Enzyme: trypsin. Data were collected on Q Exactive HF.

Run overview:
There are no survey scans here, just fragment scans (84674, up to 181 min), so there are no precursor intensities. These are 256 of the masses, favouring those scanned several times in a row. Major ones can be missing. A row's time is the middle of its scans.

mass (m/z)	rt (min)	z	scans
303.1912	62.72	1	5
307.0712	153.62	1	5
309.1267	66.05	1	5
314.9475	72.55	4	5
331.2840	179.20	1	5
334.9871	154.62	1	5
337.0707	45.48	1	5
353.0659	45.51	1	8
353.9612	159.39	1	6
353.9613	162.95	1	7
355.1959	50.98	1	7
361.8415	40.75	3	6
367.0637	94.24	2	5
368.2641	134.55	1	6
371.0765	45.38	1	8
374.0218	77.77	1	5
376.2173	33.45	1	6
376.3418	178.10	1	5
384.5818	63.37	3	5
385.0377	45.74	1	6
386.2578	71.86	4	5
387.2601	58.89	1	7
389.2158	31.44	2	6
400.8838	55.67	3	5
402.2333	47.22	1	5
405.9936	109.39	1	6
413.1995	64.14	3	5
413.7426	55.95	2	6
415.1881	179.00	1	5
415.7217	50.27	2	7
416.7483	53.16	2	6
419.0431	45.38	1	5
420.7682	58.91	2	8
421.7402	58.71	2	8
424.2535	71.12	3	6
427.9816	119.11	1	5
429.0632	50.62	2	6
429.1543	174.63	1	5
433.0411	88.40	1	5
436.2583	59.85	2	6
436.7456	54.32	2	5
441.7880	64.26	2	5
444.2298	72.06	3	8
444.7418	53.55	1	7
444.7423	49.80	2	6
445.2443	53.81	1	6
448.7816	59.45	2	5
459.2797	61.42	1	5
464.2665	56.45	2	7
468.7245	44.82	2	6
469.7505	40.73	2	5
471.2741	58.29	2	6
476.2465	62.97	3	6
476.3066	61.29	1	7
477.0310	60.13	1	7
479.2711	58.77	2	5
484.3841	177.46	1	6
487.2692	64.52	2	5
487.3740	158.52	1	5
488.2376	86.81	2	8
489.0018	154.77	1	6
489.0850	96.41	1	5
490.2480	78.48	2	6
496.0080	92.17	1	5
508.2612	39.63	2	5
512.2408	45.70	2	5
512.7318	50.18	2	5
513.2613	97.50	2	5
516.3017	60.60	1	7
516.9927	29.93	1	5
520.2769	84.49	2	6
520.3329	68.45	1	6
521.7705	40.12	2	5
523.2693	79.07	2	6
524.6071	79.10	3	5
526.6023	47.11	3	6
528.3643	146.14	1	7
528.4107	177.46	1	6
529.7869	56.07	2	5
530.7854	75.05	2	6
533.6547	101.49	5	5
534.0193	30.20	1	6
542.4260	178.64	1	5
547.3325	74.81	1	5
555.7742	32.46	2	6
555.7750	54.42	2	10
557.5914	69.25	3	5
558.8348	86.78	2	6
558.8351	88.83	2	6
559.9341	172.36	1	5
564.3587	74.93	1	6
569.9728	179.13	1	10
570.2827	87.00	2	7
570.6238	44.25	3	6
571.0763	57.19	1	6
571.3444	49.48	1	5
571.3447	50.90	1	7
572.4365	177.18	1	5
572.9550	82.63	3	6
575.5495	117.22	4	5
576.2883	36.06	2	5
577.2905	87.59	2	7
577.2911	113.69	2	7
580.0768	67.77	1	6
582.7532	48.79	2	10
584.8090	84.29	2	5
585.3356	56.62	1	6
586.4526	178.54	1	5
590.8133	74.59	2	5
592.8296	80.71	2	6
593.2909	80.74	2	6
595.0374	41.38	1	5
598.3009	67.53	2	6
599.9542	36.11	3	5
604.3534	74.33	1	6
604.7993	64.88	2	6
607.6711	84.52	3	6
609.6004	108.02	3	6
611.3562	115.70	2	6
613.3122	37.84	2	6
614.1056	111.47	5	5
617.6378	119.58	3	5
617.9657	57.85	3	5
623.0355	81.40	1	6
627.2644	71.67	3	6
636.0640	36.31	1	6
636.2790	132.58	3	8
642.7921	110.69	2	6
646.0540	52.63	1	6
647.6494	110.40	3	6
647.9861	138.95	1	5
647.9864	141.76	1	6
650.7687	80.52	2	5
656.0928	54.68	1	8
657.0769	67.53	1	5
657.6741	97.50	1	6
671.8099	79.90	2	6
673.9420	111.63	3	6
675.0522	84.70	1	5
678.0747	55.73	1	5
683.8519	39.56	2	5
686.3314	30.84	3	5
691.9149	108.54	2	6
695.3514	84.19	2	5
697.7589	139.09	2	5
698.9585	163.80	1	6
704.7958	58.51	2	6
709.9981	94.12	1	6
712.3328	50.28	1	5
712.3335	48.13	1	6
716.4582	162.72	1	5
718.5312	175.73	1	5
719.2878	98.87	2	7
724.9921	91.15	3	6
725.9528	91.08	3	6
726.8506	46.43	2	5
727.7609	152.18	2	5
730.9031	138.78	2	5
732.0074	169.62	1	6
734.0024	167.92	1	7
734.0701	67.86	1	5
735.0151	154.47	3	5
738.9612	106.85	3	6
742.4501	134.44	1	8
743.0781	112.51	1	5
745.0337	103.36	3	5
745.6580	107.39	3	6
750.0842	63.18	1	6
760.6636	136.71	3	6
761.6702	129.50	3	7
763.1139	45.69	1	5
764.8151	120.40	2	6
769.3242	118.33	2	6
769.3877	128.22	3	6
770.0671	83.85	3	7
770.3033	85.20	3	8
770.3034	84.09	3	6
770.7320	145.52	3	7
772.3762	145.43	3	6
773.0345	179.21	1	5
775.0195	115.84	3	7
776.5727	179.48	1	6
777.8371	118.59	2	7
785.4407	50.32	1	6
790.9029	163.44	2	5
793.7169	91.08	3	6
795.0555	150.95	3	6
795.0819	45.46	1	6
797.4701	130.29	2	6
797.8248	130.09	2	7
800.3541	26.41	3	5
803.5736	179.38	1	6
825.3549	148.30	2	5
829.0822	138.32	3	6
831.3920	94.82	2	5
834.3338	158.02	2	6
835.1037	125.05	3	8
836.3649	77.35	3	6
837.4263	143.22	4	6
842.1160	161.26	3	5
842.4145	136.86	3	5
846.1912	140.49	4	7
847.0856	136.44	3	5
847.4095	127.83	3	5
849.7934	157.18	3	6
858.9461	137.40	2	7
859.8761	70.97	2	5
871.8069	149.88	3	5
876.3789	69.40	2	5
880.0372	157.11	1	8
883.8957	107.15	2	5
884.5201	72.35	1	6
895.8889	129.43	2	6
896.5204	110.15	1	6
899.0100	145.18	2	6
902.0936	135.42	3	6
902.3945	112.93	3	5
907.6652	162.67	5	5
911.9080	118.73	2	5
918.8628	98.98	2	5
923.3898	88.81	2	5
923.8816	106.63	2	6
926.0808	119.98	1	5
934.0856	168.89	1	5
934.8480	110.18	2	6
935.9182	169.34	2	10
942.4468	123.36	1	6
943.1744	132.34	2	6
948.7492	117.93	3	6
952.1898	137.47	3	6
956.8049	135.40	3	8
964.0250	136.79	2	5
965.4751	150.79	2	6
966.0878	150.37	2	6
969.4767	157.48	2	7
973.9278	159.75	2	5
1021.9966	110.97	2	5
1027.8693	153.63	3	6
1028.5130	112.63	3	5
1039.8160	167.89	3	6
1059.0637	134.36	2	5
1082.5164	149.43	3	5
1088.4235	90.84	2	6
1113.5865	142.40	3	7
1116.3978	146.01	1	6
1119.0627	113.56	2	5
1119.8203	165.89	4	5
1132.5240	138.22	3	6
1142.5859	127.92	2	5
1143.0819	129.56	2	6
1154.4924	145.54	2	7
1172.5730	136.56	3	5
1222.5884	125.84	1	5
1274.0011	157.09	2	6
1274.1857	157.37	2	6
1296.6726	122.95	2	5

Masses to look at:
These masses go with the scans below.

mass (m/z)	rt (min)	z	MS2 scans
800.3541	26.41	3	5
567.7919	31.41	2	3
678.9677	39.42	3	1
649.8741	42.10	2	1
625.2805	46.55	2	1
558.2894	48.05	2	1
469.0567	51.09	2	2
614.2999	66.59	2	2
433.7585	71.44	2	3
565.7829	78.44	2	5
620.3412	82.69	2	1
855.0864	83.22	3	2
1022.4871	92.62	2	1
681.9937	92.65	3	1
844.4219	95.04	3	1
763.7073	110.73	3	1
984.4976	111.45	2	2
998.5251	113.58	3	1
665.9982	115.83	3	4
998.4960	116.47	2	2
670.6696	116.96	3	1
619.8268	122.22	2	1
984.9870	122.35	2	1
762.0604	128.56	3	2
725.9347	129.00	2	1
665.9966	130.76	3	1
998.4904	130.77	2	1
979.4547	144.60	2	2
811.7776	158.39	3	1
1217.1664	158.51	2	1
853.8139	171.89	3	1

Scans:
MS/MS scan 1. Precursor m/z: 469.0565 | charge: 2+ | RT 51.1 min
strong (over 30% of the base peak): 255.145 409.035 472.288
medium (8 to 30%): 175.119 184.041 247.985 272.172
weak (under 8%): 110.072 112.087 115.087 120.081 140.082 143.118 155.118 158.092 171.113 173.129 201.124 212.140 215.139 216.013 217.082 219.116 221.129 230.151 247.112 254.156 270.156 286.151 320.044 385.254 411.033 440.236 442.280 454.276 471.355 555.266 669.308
Possible peptides: no confident match

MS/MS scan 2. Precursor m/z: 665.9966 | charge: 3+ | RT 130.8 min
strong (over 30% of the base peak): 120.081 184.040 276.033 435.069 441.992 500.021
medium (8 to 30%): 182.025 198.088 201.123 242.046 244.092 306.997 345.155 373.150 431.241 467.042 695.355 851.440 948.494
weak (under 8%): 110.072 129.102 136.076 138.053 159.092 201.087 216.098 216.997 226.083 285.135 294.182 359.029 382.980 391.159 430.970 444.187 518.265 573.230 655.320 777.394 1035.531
Possible peptides:
1) NT[+27.9949]FAEVTGLSPGVTYHFK	very low, 25%
2) [+27.9949]-NTFAEVTGLSPGVTYHFK	very low, 10%
Marked peaks (top candidate): y2 (294.182) | y3 (431.241) | y5 (695.355) | y7 (851.440) | y8 (948.494) | y9 (1035.531) | y9^2 (518.265) | b2 (244.092) | b3 (391.159) | y1-18 (129.102) | y6-17 (777.394) | b2-18 (226.083) | b3-18 (373.150) | b4-18 (444.187) | b5-18 (573.230) | a2 (216.098) | int. PGVTYH (655.320) | H immonium (110.072) | F immonium (120.081) | Y immonium (136.076)

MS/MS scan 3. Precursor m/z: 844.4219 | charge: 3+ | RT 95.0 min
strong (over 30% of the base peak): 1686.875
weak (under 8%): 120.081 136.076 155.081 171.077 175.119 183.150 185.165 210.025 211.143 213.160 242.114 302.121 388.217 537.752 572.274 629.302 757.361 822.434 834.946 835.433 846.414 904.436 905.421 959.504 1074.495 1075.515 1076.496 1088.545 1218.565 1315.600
Possible peptides:
1) VVPLP[+15.9949]GPP[+15.9949]GAEGLPGSP[+15.9949]GFQGPQGDR	very low, 25%
Marked peaks: y1 (175.119) | y5 (572.274) | y6 (629.302) | y7 (757.361) | y8 (904.436) | y10 (1074.495) | y10^2 (537.752) | y12 (1218.565) | y13 (1315.600) | F immonium (120.081)

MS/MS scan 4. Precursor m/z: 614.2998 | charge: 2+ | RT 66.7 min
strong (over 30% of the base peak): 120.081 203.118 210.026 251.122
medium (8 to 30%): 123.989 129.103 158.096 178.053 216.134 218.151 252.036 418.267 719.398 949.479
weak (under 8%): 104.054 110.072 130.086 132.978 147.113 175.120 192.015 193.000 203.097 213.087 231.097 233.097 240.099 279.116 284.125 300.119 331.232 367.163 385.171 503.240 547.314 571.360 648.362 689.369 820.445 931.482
Possible peptides:
1) FMETATESLAK	high, 99%
Marked peaks: y1 (147.113) | y2 (218.151) | y3 (331.232) | y4 (418.267) | y5 (547.314) | y6 (648.362) | y7 (719.398) | y8 (820.445) | y9 (949.479) | b2 (279.116) | y1-18 (129.103) | y1-17 (130.086) | y9-18 (931.482) | a2 (251.122) | M immonium (104.054) | F immonium (120.081)

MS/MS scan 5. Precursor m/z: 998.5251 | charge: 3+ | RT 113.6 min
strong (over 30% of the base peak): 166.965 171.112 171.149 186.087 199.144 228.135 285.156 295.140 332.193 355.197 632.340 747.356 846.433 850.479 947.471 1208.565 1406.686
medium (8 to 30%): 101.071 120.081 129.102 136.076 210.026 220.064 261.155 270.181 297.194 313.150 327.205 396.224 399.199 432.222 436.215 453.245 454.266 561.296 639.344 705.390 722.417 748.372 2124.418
Possible peptides:
1) VVAQGPGLQPTGVVQGVPTNFTVDATQAGGK	fairly high, 90%
Marked peaks: y3 (261.155) | y4 (332.193) | y6 (561.296) | y7 (632.340) | y8 (747.356) | y9 (846.433) | y10 (947.471) | y14 (1406.686) | b2 (199.144) | b3 (270.181) | b8 (722.417) | b9 (850.479) | y1-18 (129.102) | b8-17 (705.390) | a2 (171.149) | int. VA (171.112) | int. QG (186.087) | int. VQ (228.135) | int. VQG (285.156) | int. PTN-18 (295.140) | int. PTN (313.150) | int. VVQ (327.205) | int. PTGV (355.197) | int. PGLQ (396.224) | int. PTGVV (454.266) | Q immonium (101.071) | F immonium (120.081)

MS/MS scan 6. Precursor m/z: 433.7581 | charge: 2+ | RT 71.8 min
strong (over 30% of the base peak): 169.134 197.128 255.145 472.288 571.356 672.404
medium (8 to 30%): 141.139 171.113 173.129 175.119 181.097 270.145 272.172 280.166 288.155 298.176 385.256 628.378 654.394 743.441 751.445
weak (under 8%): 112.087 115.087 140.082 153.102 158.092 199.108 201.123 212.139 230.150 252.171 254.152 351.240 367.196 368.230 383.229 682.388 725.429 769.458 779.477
Possible peptides:
1) [+42.0106]-VVSGPLRP	fairly high, 85%
2) PPSLSPLR	very low, 10%
Marked peaks (top candidate): y2 (272.172) | y3 (385.256) | y7 (725.429) | b7 (751.445) | y2-17 (255.145) | y3-17 (368.230) | b4-18 (367.196) | R-17 immonium (112.087)

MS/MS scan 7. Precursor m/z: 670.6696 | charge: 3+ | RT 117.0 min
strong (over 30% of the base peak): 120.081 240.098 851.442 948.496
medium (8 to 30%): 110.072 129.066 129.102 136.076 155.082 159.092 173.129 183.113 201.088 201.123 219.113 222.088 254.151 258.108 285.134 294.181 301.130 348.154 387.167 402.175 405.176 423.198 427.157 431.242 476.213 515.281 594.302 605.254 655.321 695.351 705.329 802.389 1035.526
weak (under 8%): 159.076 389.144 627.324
Possible peptides:
1) [+42.0106]-NTFAEVTGLSPGVTYHFK	fairly high, 90%
Marked peaks: y2 (294.181) | y3 (431.242) | y4 (594.302) | y5 (695.351) | y7 (851.442) | y8 (948.496) | y9 (1035.526) | b2 (258.108) | b3 (405.176) | b4 (476.213) | b5 (605.254) | y1-18 (129.102) | b2-18 (240.098) | b3-18 (387.167) | a1 (129.066) | int. PG (155.082) | int. TG (159.076) | int. VT-28 (173.129) | int. VT-18 (183.113) | int. AE (201.088) | int. VT (201.123) | int. FA (219.113) | int. PGV (254.151) | int. HF (285.134) | int. YH (301.130) | int. FAE (348.154) | int. TYH (402.175) | int. PGVTYH (655.321) | H immonium (110.072) | F immonium (120.081) | Y immonium (136.076)

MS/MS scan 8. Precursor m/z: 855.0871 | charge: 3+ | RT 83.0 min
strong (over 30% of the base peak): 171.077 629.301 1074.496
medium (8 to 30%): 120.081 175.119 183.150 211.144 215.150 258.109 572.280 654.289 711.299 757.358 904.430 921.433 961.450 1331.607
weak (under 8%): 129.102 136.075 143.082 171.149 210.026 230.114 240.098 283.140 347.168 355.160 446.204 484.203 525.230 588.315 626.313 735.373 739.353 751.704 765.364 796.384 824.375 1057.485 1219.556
Possible peptides:
1) VVP[+15.9949]LP[+15.9949]GPP[+15.9949]GAEGLP[+15.9949]GSP[+15.9949]GFQGPQGDR	very low, 20%
2) VVPLP[+15.9949]GP[+15.9949]P[+15.9949]GAEGLP[+15.9949]GSP[+15.9949]GFQGPQGDR	very low, 20%
Marked peaks (top candidate): y1 (175.119) | y3 (347.168) | y5 (572.280) | y6 (629.301) | y7 (757.358) | y8 (904.430) | y9 (961.450) | y10 (1074.496) | y13 (1331.607) | y7-18 (739.353) | a2 (171.149) | int. P[+15.9949]G-28 (143.082) | int. P[+15.9949]G (171.077) | int. GAE-18 (240.098) | int. GAE (258.109) | int. QGP (283.140) | int. P[+15.9949]GFQ (446.204) | int. PP[+15.9949]GAEG (525.230) | F immonium (120.081)

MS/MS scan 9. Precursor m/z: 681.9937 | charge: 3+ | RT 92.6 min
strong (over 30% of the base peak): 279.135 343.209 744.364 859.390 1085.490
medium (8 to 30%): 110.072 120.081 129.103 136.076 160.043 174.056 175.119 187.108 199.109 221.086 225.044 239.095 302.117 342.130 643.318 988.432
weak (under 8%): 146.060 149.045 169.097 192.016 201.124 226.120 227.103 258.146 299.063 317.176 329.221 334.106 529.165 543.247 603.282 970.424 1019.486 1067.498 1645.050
Possible peptides:
1) VSGISMDVAVPEDTGQDPAR	fairly high, 90%
Marked peaks: y1 (175.119) | y3 (343.209) | y6 (643.318) | y7 (744.364) | y8 (859.390) | y9 (988.432) | y10 (1085.490) | y10^2 (543.247) | b2 (187.108) | y9-18 (970.424) | b2-18 (169.097) | b3-18 (226.120) | int. PE-28 (199.109) | int. IS (201.124) | int. PE (227.103) | int. SGI (258.146) | int. SMD (334.106) | int. PED (342.130)

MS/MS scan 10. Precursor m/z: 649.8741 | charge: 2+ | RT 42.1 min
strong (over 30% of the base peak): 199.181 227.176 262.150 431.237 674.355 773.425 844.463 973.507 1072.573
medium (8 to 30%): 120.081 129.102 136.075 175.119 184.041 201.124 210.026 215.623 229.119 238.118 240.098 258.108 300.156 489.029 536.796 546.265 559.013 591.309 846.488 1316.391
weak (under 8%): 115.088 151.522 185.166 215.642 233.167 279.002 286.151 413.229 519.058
Possible peptides:
1) IIVEAVKDQQR	high, 99%
Marked peaks: y1 (175.119) | y3 (431.237) | y4 (546.265) | y5 (674.355) | y6 (773.425) | y7 (844.463) | y8 (973.507) | y9 (1072.573) | y9^2 (536.796) | b2 (227.176) | y2-17 (286.151) | y3-18 (413.229) | a2 (199.181) | int. VE-28 (201.124) | int. VE (229.119) | int. VEA (300.156)

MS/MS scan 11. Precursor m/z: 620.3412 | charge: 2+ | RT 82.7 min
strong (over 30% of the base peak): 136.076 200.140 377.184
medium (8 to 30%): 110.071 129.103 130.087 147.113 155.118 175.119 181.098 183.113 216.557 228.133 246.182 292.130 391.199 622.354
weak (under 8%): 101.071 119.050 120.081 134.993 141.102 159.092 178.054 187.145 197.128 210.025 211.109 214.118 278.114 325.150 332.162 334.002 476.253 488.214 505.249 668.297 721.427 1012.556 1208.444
Possible peptides:
1) NLYQVNYVVK	fairly high, 90%
Marked peaks: y1 (147.113) | y2 (246.182) | y5 (622.354) | y6 (721.427) | y8 (1012.556) | b2 (228.133) | b3 (391.199) | y1-18 (129.103) | y1-17 (130.087) | b2-17 (211.109) | a2 (200.140) | int. VN (214.118) | int. NY (278.114) | int. YQ (292.130) | int. VNY (377.184) | int. VNYV (476.253) | Q immonium (101.071) | Y immonium (136.076)

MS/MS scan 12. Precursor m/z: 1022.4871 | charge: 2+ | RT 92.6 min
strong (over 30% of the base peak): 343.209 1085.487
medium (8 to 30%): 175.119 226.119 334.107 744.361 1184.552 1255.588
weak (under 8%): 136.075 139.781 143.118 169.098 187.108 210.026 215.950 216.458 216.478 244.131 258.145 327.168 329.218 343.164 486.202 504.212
The same neutral mass as scan 9, at another charge and at about the same time. Shared peaks include that scan's b2, y1, y3, y7 and y10.
Possible peptides:
1) VSGISMDVAVPEDTGQDPAR	fairly high, 90%
Marked peaks: y1 (175.119) | y3 (343.209) | y7 (744.361) | y10 (1085.487) | y11 (1184.552) | y12 (1255.588) | b2 (187.108) | b3 (244.131) | b2-18 (169.098) | b3-18 (226.119) | int. SGI (258.145) | int. SMD (334.107)

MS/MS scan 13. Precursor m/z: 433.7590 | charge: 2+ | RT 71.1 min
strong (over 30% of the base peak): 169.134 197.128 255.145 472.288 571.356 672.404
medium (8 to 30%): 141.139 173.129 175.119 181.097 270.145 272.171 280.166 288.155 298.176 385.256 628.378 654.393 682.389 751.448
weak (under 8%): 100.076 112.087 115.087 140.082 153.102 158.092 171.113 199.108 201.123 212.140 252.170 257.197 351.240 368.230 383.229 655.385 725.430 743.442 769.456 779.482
Possible peptides:
1) PPSLSPLR	fairly high, 90%
Marked peaks: y1 (175.119) | y3 (385.256) | y4 (472.288) | y6 (672.404) | y7 (769.456) | y1-17 (158.092) | y3-17 (368.230) | y6-18 (654.393) | y7-18 (751.448) | int. SLS-18 (270.145) | int. PSL-18 (280.166) | int. SLS (288.155) | int. PSL (298.176) | R-17 immonium (112.087)

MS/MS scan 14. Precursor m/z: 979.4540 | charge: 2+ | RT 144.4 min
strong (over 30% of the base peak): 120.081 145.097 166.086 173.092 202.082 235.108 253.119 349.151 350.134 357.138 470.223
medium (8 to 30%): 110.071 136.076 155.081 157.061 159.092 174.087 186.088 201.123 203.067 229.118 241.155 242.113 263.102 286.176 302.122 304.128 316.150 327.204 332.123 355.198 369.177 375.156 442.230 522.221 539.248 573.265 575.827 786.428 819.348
Possible peptides:
1) TALDSPSGIDFSDITANSF	fairly high, 85%
Marked peaks: y1 (166.086) | y2 (253.119) | y5 (539.248) | b2 (173.092) | b3 (286.176) | y2-18 (235.108) | y3-18 (349.151) | y3-17 (350.134) | y5-17 (522.221) | b2-18 (155.081) | b5-18 (470.223) | a2 (145.097) | int. NS-28 (174.087) | int. AN (186.088) | int. LD-28 (201.123) | int. NS (202.082) | int. DS (203.067) | int. LD (229.118) | int. PSG (242.113) | int. DF (263.102) | int. LDS (316.150) | int. PSGI (355.198) | F immonium (120.081)

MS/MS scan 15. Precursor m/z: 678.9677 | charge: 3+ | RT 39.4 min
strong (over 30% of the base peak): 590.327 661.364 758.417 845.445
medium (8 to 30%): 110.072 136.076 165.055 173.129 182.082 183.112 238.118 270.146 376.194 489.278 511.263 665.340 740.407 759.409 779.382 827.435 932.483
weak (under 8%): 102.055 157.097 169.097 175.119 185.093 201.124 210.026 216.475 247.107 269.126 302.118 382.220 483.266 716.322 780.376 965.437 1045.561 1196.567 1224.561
Possible peptides:
1) RPGAEPGNEGSTAHSYNQY	fairly high, 90%
Marked peaks: y1 (182.082) | b4 (382.220) | b5 (511.263) | b7 (665.340) | b8 (779.382) | b10 (965.437) | b13 (1224.561) | b15-17^2 (716.322) | a5 (483.266) | a13 (1196.567) | int. PGN (269.126) | E immonium (102.055) | H immonium (110.072) | Y immonium (136.076)

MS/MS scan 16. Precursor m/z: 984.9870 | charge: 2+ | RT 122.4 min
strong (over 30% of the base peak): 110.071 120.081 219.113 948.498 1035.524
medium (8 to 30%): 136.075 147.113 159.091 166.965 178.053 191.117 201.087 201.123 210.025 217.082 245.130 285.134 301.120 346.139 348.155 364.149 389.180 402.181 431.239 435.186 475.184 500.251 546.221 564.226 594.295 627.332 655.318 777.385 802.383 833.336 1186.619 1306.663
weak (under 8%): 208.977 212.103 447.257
Compared with scan 7, the neutral mass is about 41.03 Da lighter. Recurring here: that scan's y3, y4, y8 and y9. Shifted by that mass: that scan's b2 to 217.082, b3 to 364.149, b4 to 435.186, b5 to 564.226.
Possible peptides:
1) N[+0.9840]TFAEVTGLSPGVTYHFK	high, 98%
Marked peaks: y1 (147.113) | y3 (431.239) | y4 (594.295) | y8 (948.498) | y9 (1035.524) | y12 (1306.663) | b2 (217.082) | b3 (364.149) | b4 (435.186) | b5 (564.226) | y6-17 (777.385) | b3-18 (346.139) | b5-18 (546.221) | int. FA-28 (191.117) | int. AE (201.087) | int. VT (201.123) | int. FA (219.113) | int. HF (285.134) | int. FAE (348.155) | int. PGVTYH (655.318) | H immonium (110.071) | F immonium (120.081) | Y immonium (136.075)

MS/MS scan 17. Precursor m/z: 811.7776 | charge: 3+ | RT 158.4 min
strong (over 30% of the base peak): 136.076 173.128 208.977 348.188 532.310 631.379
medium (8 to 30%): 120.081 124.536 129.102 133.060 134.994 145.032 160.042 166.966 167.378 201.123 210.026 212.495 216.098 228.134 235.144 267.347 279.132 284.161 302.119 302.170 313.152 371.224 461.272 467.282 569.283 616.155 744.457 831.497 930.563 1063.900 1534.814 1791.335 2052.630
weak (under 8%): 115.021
Possible peptides:
1) SITLTNLNPGTEYVVSIVALNSK	fairly high, 90%
Marked peaks: y3 (348.188) | y4 (461.272) | y5 (532.310) | y6 (631.379) | y7 (744.457) | y8 (831.497) | y9 (930.563) | b2 (201.123) | b3 (302.170) | y1-18 (129.102) | b3-18 (284.161) | a2 (173.128) | int. TN (216.098) | int. NL (228.134) | Y immonium (136.076)

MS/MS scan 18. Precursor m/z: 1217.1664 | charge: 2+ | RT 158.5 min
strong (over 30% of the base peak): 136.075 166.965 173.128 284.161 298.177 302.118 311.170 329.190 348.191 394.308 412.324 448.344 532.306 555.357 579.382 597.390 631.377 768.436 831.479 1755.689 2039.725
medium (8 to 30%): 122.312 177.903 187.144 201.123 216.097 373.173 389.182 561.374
Same neutral mass as scan 17, in a different charge state and at about the same time. The peaks in common include that scan's b2, y3, y5, y6 and y8.
Possible peptides:
1) SITLTNLNPGTEYVVSIVALNSK	low, 60%
Marked peaks: y3 (348.191) | y5 (532.306) | y6 (631.377) | y8 (831.479) | b2 (201.123) | b3-18 (284.161) | a2 (173.128) | Y immonium (136.075)

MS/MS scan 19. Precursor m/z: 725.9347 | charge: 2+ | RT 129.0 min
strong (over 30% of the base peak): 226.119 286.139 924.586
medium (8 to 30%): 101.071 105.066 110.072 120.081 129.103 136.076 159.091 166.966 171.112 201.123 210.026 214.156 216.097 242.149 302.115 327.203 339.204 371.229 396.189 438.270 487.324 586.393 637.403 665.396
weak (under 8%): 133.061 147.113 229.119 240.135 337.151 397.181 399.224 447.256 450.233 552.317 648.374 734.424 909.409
Possible peptides:
1) IGDLQPQIVNLLK	high, 99%
Marked peaks: y1 (147.113) | y4 (487.324) | y5 (586.393) | y8 (924.586) | b2 (171.112) | b3 (286.139) | b4 (399.224) | y1-18 (129.103) | a4 (371.229) | int. IVN (327.203) | int. LQP (339.204) | int. PQIV (438.270) | int. PQIVN (552.317) | int. PQIVNL (665.396) | Q immonium (101.071)

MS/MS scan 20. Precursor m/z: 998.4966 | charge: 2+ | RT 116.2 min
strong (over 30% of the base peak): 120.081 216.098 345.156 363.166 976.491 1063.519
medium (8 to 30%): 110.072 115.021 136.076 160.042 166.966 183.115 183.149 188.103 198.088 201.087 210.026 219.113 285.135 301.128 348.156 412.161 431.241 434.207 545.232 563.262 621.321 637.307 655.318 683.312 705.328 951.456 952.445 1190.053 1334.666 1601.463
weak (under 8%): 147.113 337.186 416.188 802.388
Possible peptides:
1) NTFAEVTGLSPGVT[+27.9949]YHFK	very low, 35%
Marked peaks: y1 (147.113) | y3 (431.241) | y8 (976.491) | y9 (1063.519) | y12 (1334.666) | b2 (216.098) | b3 (363.166) | b4 (434.207) | y5-18 (705.328) | b2-18 (198.088) | b3-18 (345.156) | b4-18 (416.188) | b5-18 (545.232) | a2 (188.103) | int. AE (201.087) | int. FA (219.113) | int. HF (285.135) | int. YH (301.128) | int. FAE (348.156) | int. PGVT[+27.9949]YH (683.312) | H immonium (110.072) | F immonium (120.081) | Y immonium (136.076)

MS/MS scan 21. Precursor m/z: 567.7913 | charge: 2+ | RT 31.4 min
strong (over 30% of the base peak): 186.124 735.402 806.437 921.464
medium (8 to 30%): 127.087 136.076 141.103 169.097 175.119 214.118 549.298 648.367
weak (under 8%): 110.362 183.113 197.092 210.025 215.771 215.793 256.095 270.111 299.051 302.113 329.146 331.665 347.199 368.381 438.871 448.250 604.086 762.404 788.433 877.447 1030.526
Possible peptides:
1) NVDASVTTTAR	high, 99%
Marked peaks: y1 (175.119) | y3 (347.199) | y4 (448.250) | y5 (549.298) | y6 (648.367) | y7 (735.402) | y8 (806.437) | y9 (921.464) | b2 (214.118) | b3 (329.146) | y8-18 (788.433) | b2-17 (197.092) | a2 (186.124)

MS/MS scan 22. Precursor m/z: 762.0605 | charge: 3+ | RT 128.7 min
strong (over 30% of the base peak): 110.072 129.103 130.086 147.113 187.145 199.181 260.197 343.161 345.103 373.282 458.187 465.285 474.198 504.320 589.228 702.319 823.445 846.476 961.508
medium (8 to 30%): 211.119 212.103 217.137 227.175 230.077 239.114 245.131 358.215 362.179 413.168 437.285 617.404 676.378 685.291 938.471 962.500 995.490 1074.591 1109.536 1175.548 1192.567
Possible peptides: no peptide assigned
Seems to contain ions of: IITHPNFNGNTLDNDIMLIK [z=3] - y1 (147.113) | b2 (227.175) | y2 (260.197) | y3 (373.282) | b4 (465.285) | y4 (504.320) | y5 (617.404) | b6 (676.378) | b7 (823.445) | y7 (846.476) | y8 (961.508) | y9 (1074.591)

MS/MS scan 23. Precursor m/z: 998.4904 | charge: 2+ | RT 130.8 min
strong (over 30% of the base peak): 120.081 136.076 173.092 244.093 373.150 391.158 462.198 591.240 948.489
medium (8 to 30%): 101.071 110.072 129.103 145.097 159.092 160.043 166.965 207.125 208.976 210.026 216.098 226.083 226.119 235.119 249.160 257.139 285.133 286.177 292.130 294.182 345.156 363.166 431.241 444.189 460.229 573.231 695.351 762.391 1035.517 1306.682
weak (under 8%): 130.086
Relative to scan 7, the neutral mass is about 14.02 Da lighter. Shared peaks include scan 7's y2, y3, y5, y8 and y9. Moved by the same mass: scan 7's b2 to 244.093, b3 to 391.158, b4 to 462.198, b5 to 591.240.
Possible peptides:
1) [+27.9949]-NTFAEVTGLSPGVTYHFK	medium, 70%
2) NT[+27.9949]FAEVTGLSPGVTYHFK	very low, 20%
Marked peaks (top candidate): y2 (294.182) | y3 (431.241) | y5 (695.351) | y8 (948.489) | y9 (1035.517) | y12 (1306.682) | b2 (244.093) | b3 (391.158) | b4 (462.198) | b5 (591.240) | y1-18 (129.103) | y1-17 (130.086) | b2-18 (226.083) | b3-18 (373.150) | b4-18 (444.189) | b5-18 (573.231) | a2 (216.098) | a3 (363.166) | int. HF-28 (257.139) | int. HF (285.133) | H immonium (110.072) | F immonium (120.081) | Y immonium (136.076)

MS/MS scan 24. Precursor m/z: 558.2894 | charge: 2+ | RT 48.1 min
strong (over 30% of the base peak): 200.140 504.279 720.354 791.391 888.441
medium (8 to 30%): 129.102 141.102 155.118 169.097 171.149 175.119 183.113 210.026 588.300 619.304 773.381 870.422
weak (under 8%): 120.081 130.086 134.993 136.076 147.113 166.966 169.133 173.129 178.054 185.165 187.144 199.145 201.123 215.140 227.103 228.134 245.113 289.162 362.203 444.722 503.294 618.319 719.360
Possible peptides:
1) NLPATDSIQ[+0.9840]R	fairly high, 95%
Marked peaks: y1 (175.119) | y4 (504.279) | y5 (619.304) | y6 (720.354) | y7 (791.391) | y8 (888.441) | y8^2 (444.722) | b2 (228.134) | y7-18 (773.381) | y8-18 (870.422) | a2 (200.140) | int. PA-28 (141.102) | int. PA (169.097) | int. SI-28 (173.129) | int. SI-18 (183.113) | int. SI (201.123)

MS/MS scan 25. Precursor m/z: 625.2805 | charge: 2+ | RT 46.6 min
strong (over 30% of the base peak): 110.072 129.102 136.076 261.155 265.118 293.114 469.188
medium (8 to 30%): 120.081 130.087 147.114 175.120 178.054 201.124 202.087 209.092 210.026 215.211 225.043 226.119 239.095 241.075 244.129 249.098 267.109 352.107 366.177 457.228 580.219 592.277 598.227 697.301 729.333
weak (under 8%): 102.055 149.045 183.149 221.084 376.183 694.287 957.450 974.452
Possible peptides:
1) YEVEHCLDNK	fairly high, 90%
Marked peaks: y1 (147.114) | y2 (261.155) | y3 (376.183) | y5 (592.277) | y6 (729.333) | y8 (957.450) | b2 (293.114) | y1-18 (129.102) | y1-17 (130.087) | y2-17 (244.129) | a2 (265.118) | int. HC (241.075) | int. EH-18 (249.098) | int. EH (267.109) | int. VEH (366.177) | int. VEHC (469.188) | E immonium (102.055) | H immonium (110.072) | Y immonium (136.076)

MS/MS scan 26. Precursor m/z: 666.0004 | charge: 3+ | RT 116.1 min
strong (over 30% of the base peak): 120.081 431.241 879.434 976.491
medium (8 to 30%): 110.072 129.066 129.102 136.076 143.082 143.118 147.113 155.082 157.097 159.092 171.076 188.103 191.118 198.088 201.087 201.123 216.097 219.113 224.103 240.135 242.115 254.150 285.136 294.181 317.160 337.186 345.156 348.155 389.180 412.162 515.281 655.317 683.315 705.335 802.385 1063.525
Possible peptides:
1) NTFAEVTGLSPGVT[+27.9949]YHFK	low, 40%
Marked peaks: y1 (147.113) | y2 (294.181) | y3 (431.241) | y7 (879.434) | y8 (976.491) | y9 (1063.525) | b2 (216.097) | y1-18 (129.102) | y5-18 (705.335) | b2-18 (198.088) | b3-18 (345.156) | a2 (188.103) | int. PG (155.082) | int. GV (157.097) | int. FA-28 (191.118) | int. AE (201.087) | int. VT (201.123) | int. FA (219.113) | int. SPG-18 (224.103) | int. SPG (242.115) | int. PGV (254.150) | int. HF (285.136) | int. FAE (348.155) | int. PGVT[+27.9949]YH (683.315) | H immonium (110.072) | F immonium (120.081) | Y immonium (136.076)

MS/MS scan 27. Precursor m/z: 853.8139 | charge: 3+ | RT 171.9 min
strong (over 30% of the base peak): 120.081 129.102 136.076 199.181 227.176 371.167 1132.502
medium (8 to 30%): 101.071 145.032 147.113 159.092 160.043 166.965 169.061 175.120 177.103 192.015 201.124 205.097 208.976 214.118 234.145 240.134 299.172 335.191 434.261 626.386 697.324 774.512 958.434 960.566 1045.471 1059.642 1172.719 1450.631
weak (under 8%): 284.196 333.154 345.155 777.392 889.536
Possible peptides:
1) LIGQFGVGFYSAFLVADKVIVTSK	fairly high, 90%
Marked peaks: y1 (147.113) | y2 (234.145) | y3 (335.191) | y4 (434.261) | y7 (774.512) | y8 (889.536) | y9 (960.566) | y10 (1059.642) | y11 (1172.719) | b2 (227.176) | b3 (284.196) | y1-18 (129.102) | y3-18^2 (159.092) | a2 (199.181) | int. FG-28 (177.103) | int. VT (201.124) | int. FG (205.097) | int. GVG (214.118) | int. IGQ (299.172) | int. GQF (333.154) | Q immonium (101.071) | F immonium (120.081) | Y immonium (136.076)

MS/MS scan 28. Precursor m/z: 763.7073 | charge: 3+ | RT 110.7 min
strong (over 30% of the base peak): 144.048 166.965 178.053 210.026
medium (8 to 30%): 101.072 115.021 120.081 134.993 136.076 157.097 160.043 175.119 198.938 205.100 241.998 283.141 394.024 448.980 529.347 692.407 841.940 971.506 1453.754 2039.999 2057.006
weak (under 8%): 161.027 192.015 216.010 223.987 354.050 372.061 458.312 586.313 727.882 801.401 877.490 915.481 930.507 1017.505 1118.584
Possible peptides:
1) TMNNFLDREQYGQYALAVR	fairly high, 90%
Marked peaks: y1 (175.119) | y4 (458.312) | y5 (529.347) | y6 (692.407) | y8 (877.490) | y12 (1453.754) | y17 (2057.006) | y17-17 (2039.999) | a2 (205.100) | Q immonium (101.072) | F immonium (120.081) | Y immonium (136.076)

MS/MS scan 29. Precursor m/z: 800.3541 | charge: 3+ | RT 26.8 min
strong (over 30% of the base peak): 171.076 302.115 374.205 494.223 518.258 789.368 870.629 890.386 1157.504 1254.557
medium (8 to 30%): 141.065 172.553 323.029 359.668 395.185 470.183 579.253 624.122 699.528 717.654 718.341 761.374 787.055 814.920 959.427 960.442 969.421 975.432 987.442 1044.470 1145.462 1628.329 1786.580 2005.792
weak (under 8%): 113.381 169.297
Possible peptides:
1) GEP[+15.9949]GPQGHAGAP[+15.9949]GPP[+15.9949]GPP[+15.9949]GSDGSP[+15.9949]GGK	very low, 35%
Marked peaks: y4 (374.205) | y6 (518.258) | y10 (890.386) | y11 (987.442) | y11^2 (494.223) | y12 (1044.470) | y13 (1157.504) | y13^2 (579.253) | y14 (1254.557) | b11 (975.432) | y11-18 (969.421) | int. P[+15.9949]G (171.076)

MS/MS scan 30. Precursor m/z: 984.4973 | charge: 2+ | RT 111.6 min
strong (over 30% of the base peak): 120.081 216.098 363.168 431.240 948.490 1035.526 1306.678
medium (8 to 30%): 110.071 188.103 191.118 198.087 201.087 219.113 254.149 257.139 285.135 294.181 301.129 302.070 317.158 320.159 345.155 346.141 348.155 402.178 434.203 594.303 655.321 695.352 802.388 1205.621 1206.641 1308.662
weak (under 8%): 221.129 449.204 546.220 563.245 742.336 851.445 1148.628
Relative to scan 16, the neutral mass is about 0.98 Da lighter. Recurring here: scan 16's y3, y4, y8, y9 and y12. Moved by the same mass: scan 16's b2 to 216.098, b3 to 363.168, b4 to 434.203, b5 to 563.245.
Possible peptides:
1) NTFAEVTGLSPGVTYHFK	high, 99%
Marked peaks: y2 (294.181) | y3 (431.240) | y4 (594.303) | y5 (695.352) | y7 (851.445) | y8 (948.490) | y9 (1035.526) | y11 (1205.621) | y12 (1306.678) | b2 (216.098) | b3 (363.168) | b4 (434.203) | b5 (563.245) | b2-18 (198.087) | b3-18 (345.155) | b3-17 (346.141) | b5-17 (546.220) | a2 (188.103) | int. FA-28 (191.118) | int. AE (201.087) | int. FA (219.113) | int. PGV (254.149) | int. HF-28 (257.139) | int. HF (285.135) | int. YH (301.129) | int. TFA (320.159) | int. FAE (348.155) | int. TYH (402.178) | int. TFAE (449.204) | int. PGVTYH (655.321) | H immonium (110.071) | F immonium (120.081)

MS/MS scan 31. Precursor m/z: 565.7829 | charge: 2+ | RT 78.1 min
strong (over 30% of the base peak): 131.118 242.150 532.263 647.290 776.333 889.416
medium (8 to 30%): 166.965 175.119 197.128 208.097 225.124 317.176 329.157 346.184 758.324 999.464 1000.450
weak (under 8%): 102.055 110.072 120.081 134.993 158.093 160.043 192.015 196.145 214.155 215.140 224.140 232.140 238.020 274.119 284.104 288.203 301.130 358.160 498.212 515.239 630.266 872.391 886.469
Possible peptides:
1) IQLEDWNGR	high, 99%
Marked peaks: y1 (175.119) | y2 (232.140) | y3 (346.184) | y4 (532.263) | y5 (647.290) | y6 (776.333) | y7 (889.416) | b2 (242.150) | y1-17 (158.093) | y3-17 (329.157) | y4-17 (515.239) | y5-17 (630.266) | y6-18 (758.324) | y7-17 (872.391) | y8-18 (999.464) | y8-17 (1000.450) | b2-18 (224.140) | b2-17 (225.124) | a2 (214.155) | int. WN (301.130) | int. LED (358.160) | E immonium (102.055)

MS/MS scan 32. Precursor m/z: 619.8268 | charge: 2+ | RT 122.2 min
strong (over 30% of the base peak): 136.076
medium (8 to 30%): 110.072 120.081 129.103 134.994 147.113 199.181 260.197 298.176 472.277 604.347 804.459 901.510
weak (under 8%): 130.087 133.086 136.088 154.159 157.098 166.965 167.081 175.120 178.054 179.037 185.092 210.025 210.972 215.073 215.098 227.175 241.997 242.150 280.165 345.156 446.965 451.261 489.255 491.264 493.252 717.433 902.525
Possible peptides:
1) SSYPSLLQCLK	fairly high, 90%
Marked peaks: y1 (147.113) | y2 (260.197) | y4 (491.264) | y5 (604.347) | y6 (717.433) | y7 (804.459) | y8 (901.510) | y8^2 (451.261) | y1-18 (129.103) | y1-17 (130.087) | int. PS-28 (157.098) | int. PS-18 (167.081) | int. PS (185.092) | int. LL-28 (199.181) | int. LL (227.175) | int. LQ (242.150) | int. PSL-18 (280.165) | int. PSL (298.176) | int. LQC (345.156) | Y immonium (136.076)

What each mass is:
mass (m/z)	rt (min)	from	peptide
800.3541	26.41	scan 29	GEP[+15.9949]GPQGHAGAP[+15.9949]GPP[+15.9949]GPP[+15.9949]GSDGSP[+15.9949]GGK (only a guess)
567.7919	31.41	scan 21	NVDASVTTTAR
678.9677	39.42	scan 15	RPGAEPGNEGSTAHSYNQY
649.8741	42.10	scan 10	IIVEAVKDQQR
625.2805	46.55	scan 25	YEVEHCLDNK
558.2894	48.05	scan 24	NLPATDSIQ[+0.9840]R
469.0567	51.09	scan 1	unlabelled
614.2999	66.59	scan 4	FMETATESLAK
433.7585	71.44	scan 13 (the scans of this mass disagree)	PPSLSPLR
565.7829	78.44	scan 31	IQLEDWNGR
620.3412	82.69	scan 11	NLYQVNYVVK
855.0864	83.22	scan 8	VVP[+15.9949]LP[+15.9949]GPP[+15.9949]GAEGLP[+15.9949]GSP[+15.9949]GFQGPQGDR (only a guess)
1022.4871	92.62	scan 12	VSGISMDVAVPEDTGQDPAR
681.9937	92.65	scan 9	VSGISMDVAVPEDTGQDPAR
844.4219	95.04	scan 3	VVPLP[+15.9949]GPP[+15.9949]GAEGLPGSP[+15.9949]GFQGPQGDR (only a guess)
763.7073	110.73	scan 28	TMNNFLDREQYGQYALAVR
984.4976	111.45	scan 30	NTFAEVTGLSPGVTYHFK
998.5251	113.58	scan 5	VVAQGPGLQPTGVVQGVPTNFTVDATQAGGK
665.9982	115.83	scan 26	NTFAEVTGLSPGVT[+27.9949]YHFK (only a guess)
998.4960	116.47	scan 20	NTFAEVTGLSPGVT[+27.9949]YHFK (only a guess)
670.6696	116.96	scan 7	[+42.0106]-NTFAEVTGLSPGVTYHFK
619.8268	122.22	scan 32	SSYPSLLQCLK
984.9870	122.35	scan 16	N[+0.9840]TFAEVTGLSPGVTYHFK
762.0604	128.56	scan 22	unlabelled
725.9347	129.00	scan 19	IGDLQPQIVNLLK
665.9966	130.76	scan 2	NT[+27.9949]FAEVTGLSPGVTYHFK (only a guess)
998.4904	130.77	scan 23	[+27.9949]-NTFAEVTGLSPGVTYHFK (site uncertain)
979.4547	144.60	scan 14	TALDSPSGIDFSDITANSF
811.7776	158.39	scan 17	SITLTNLNPGTEYVVSIVALNSK
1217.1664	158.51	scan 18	SITLTNLNPGTEYVVSIVALNSK (uncertain)
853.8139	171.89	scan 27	LIGQFGVGFYSAFLVADKVIVTSK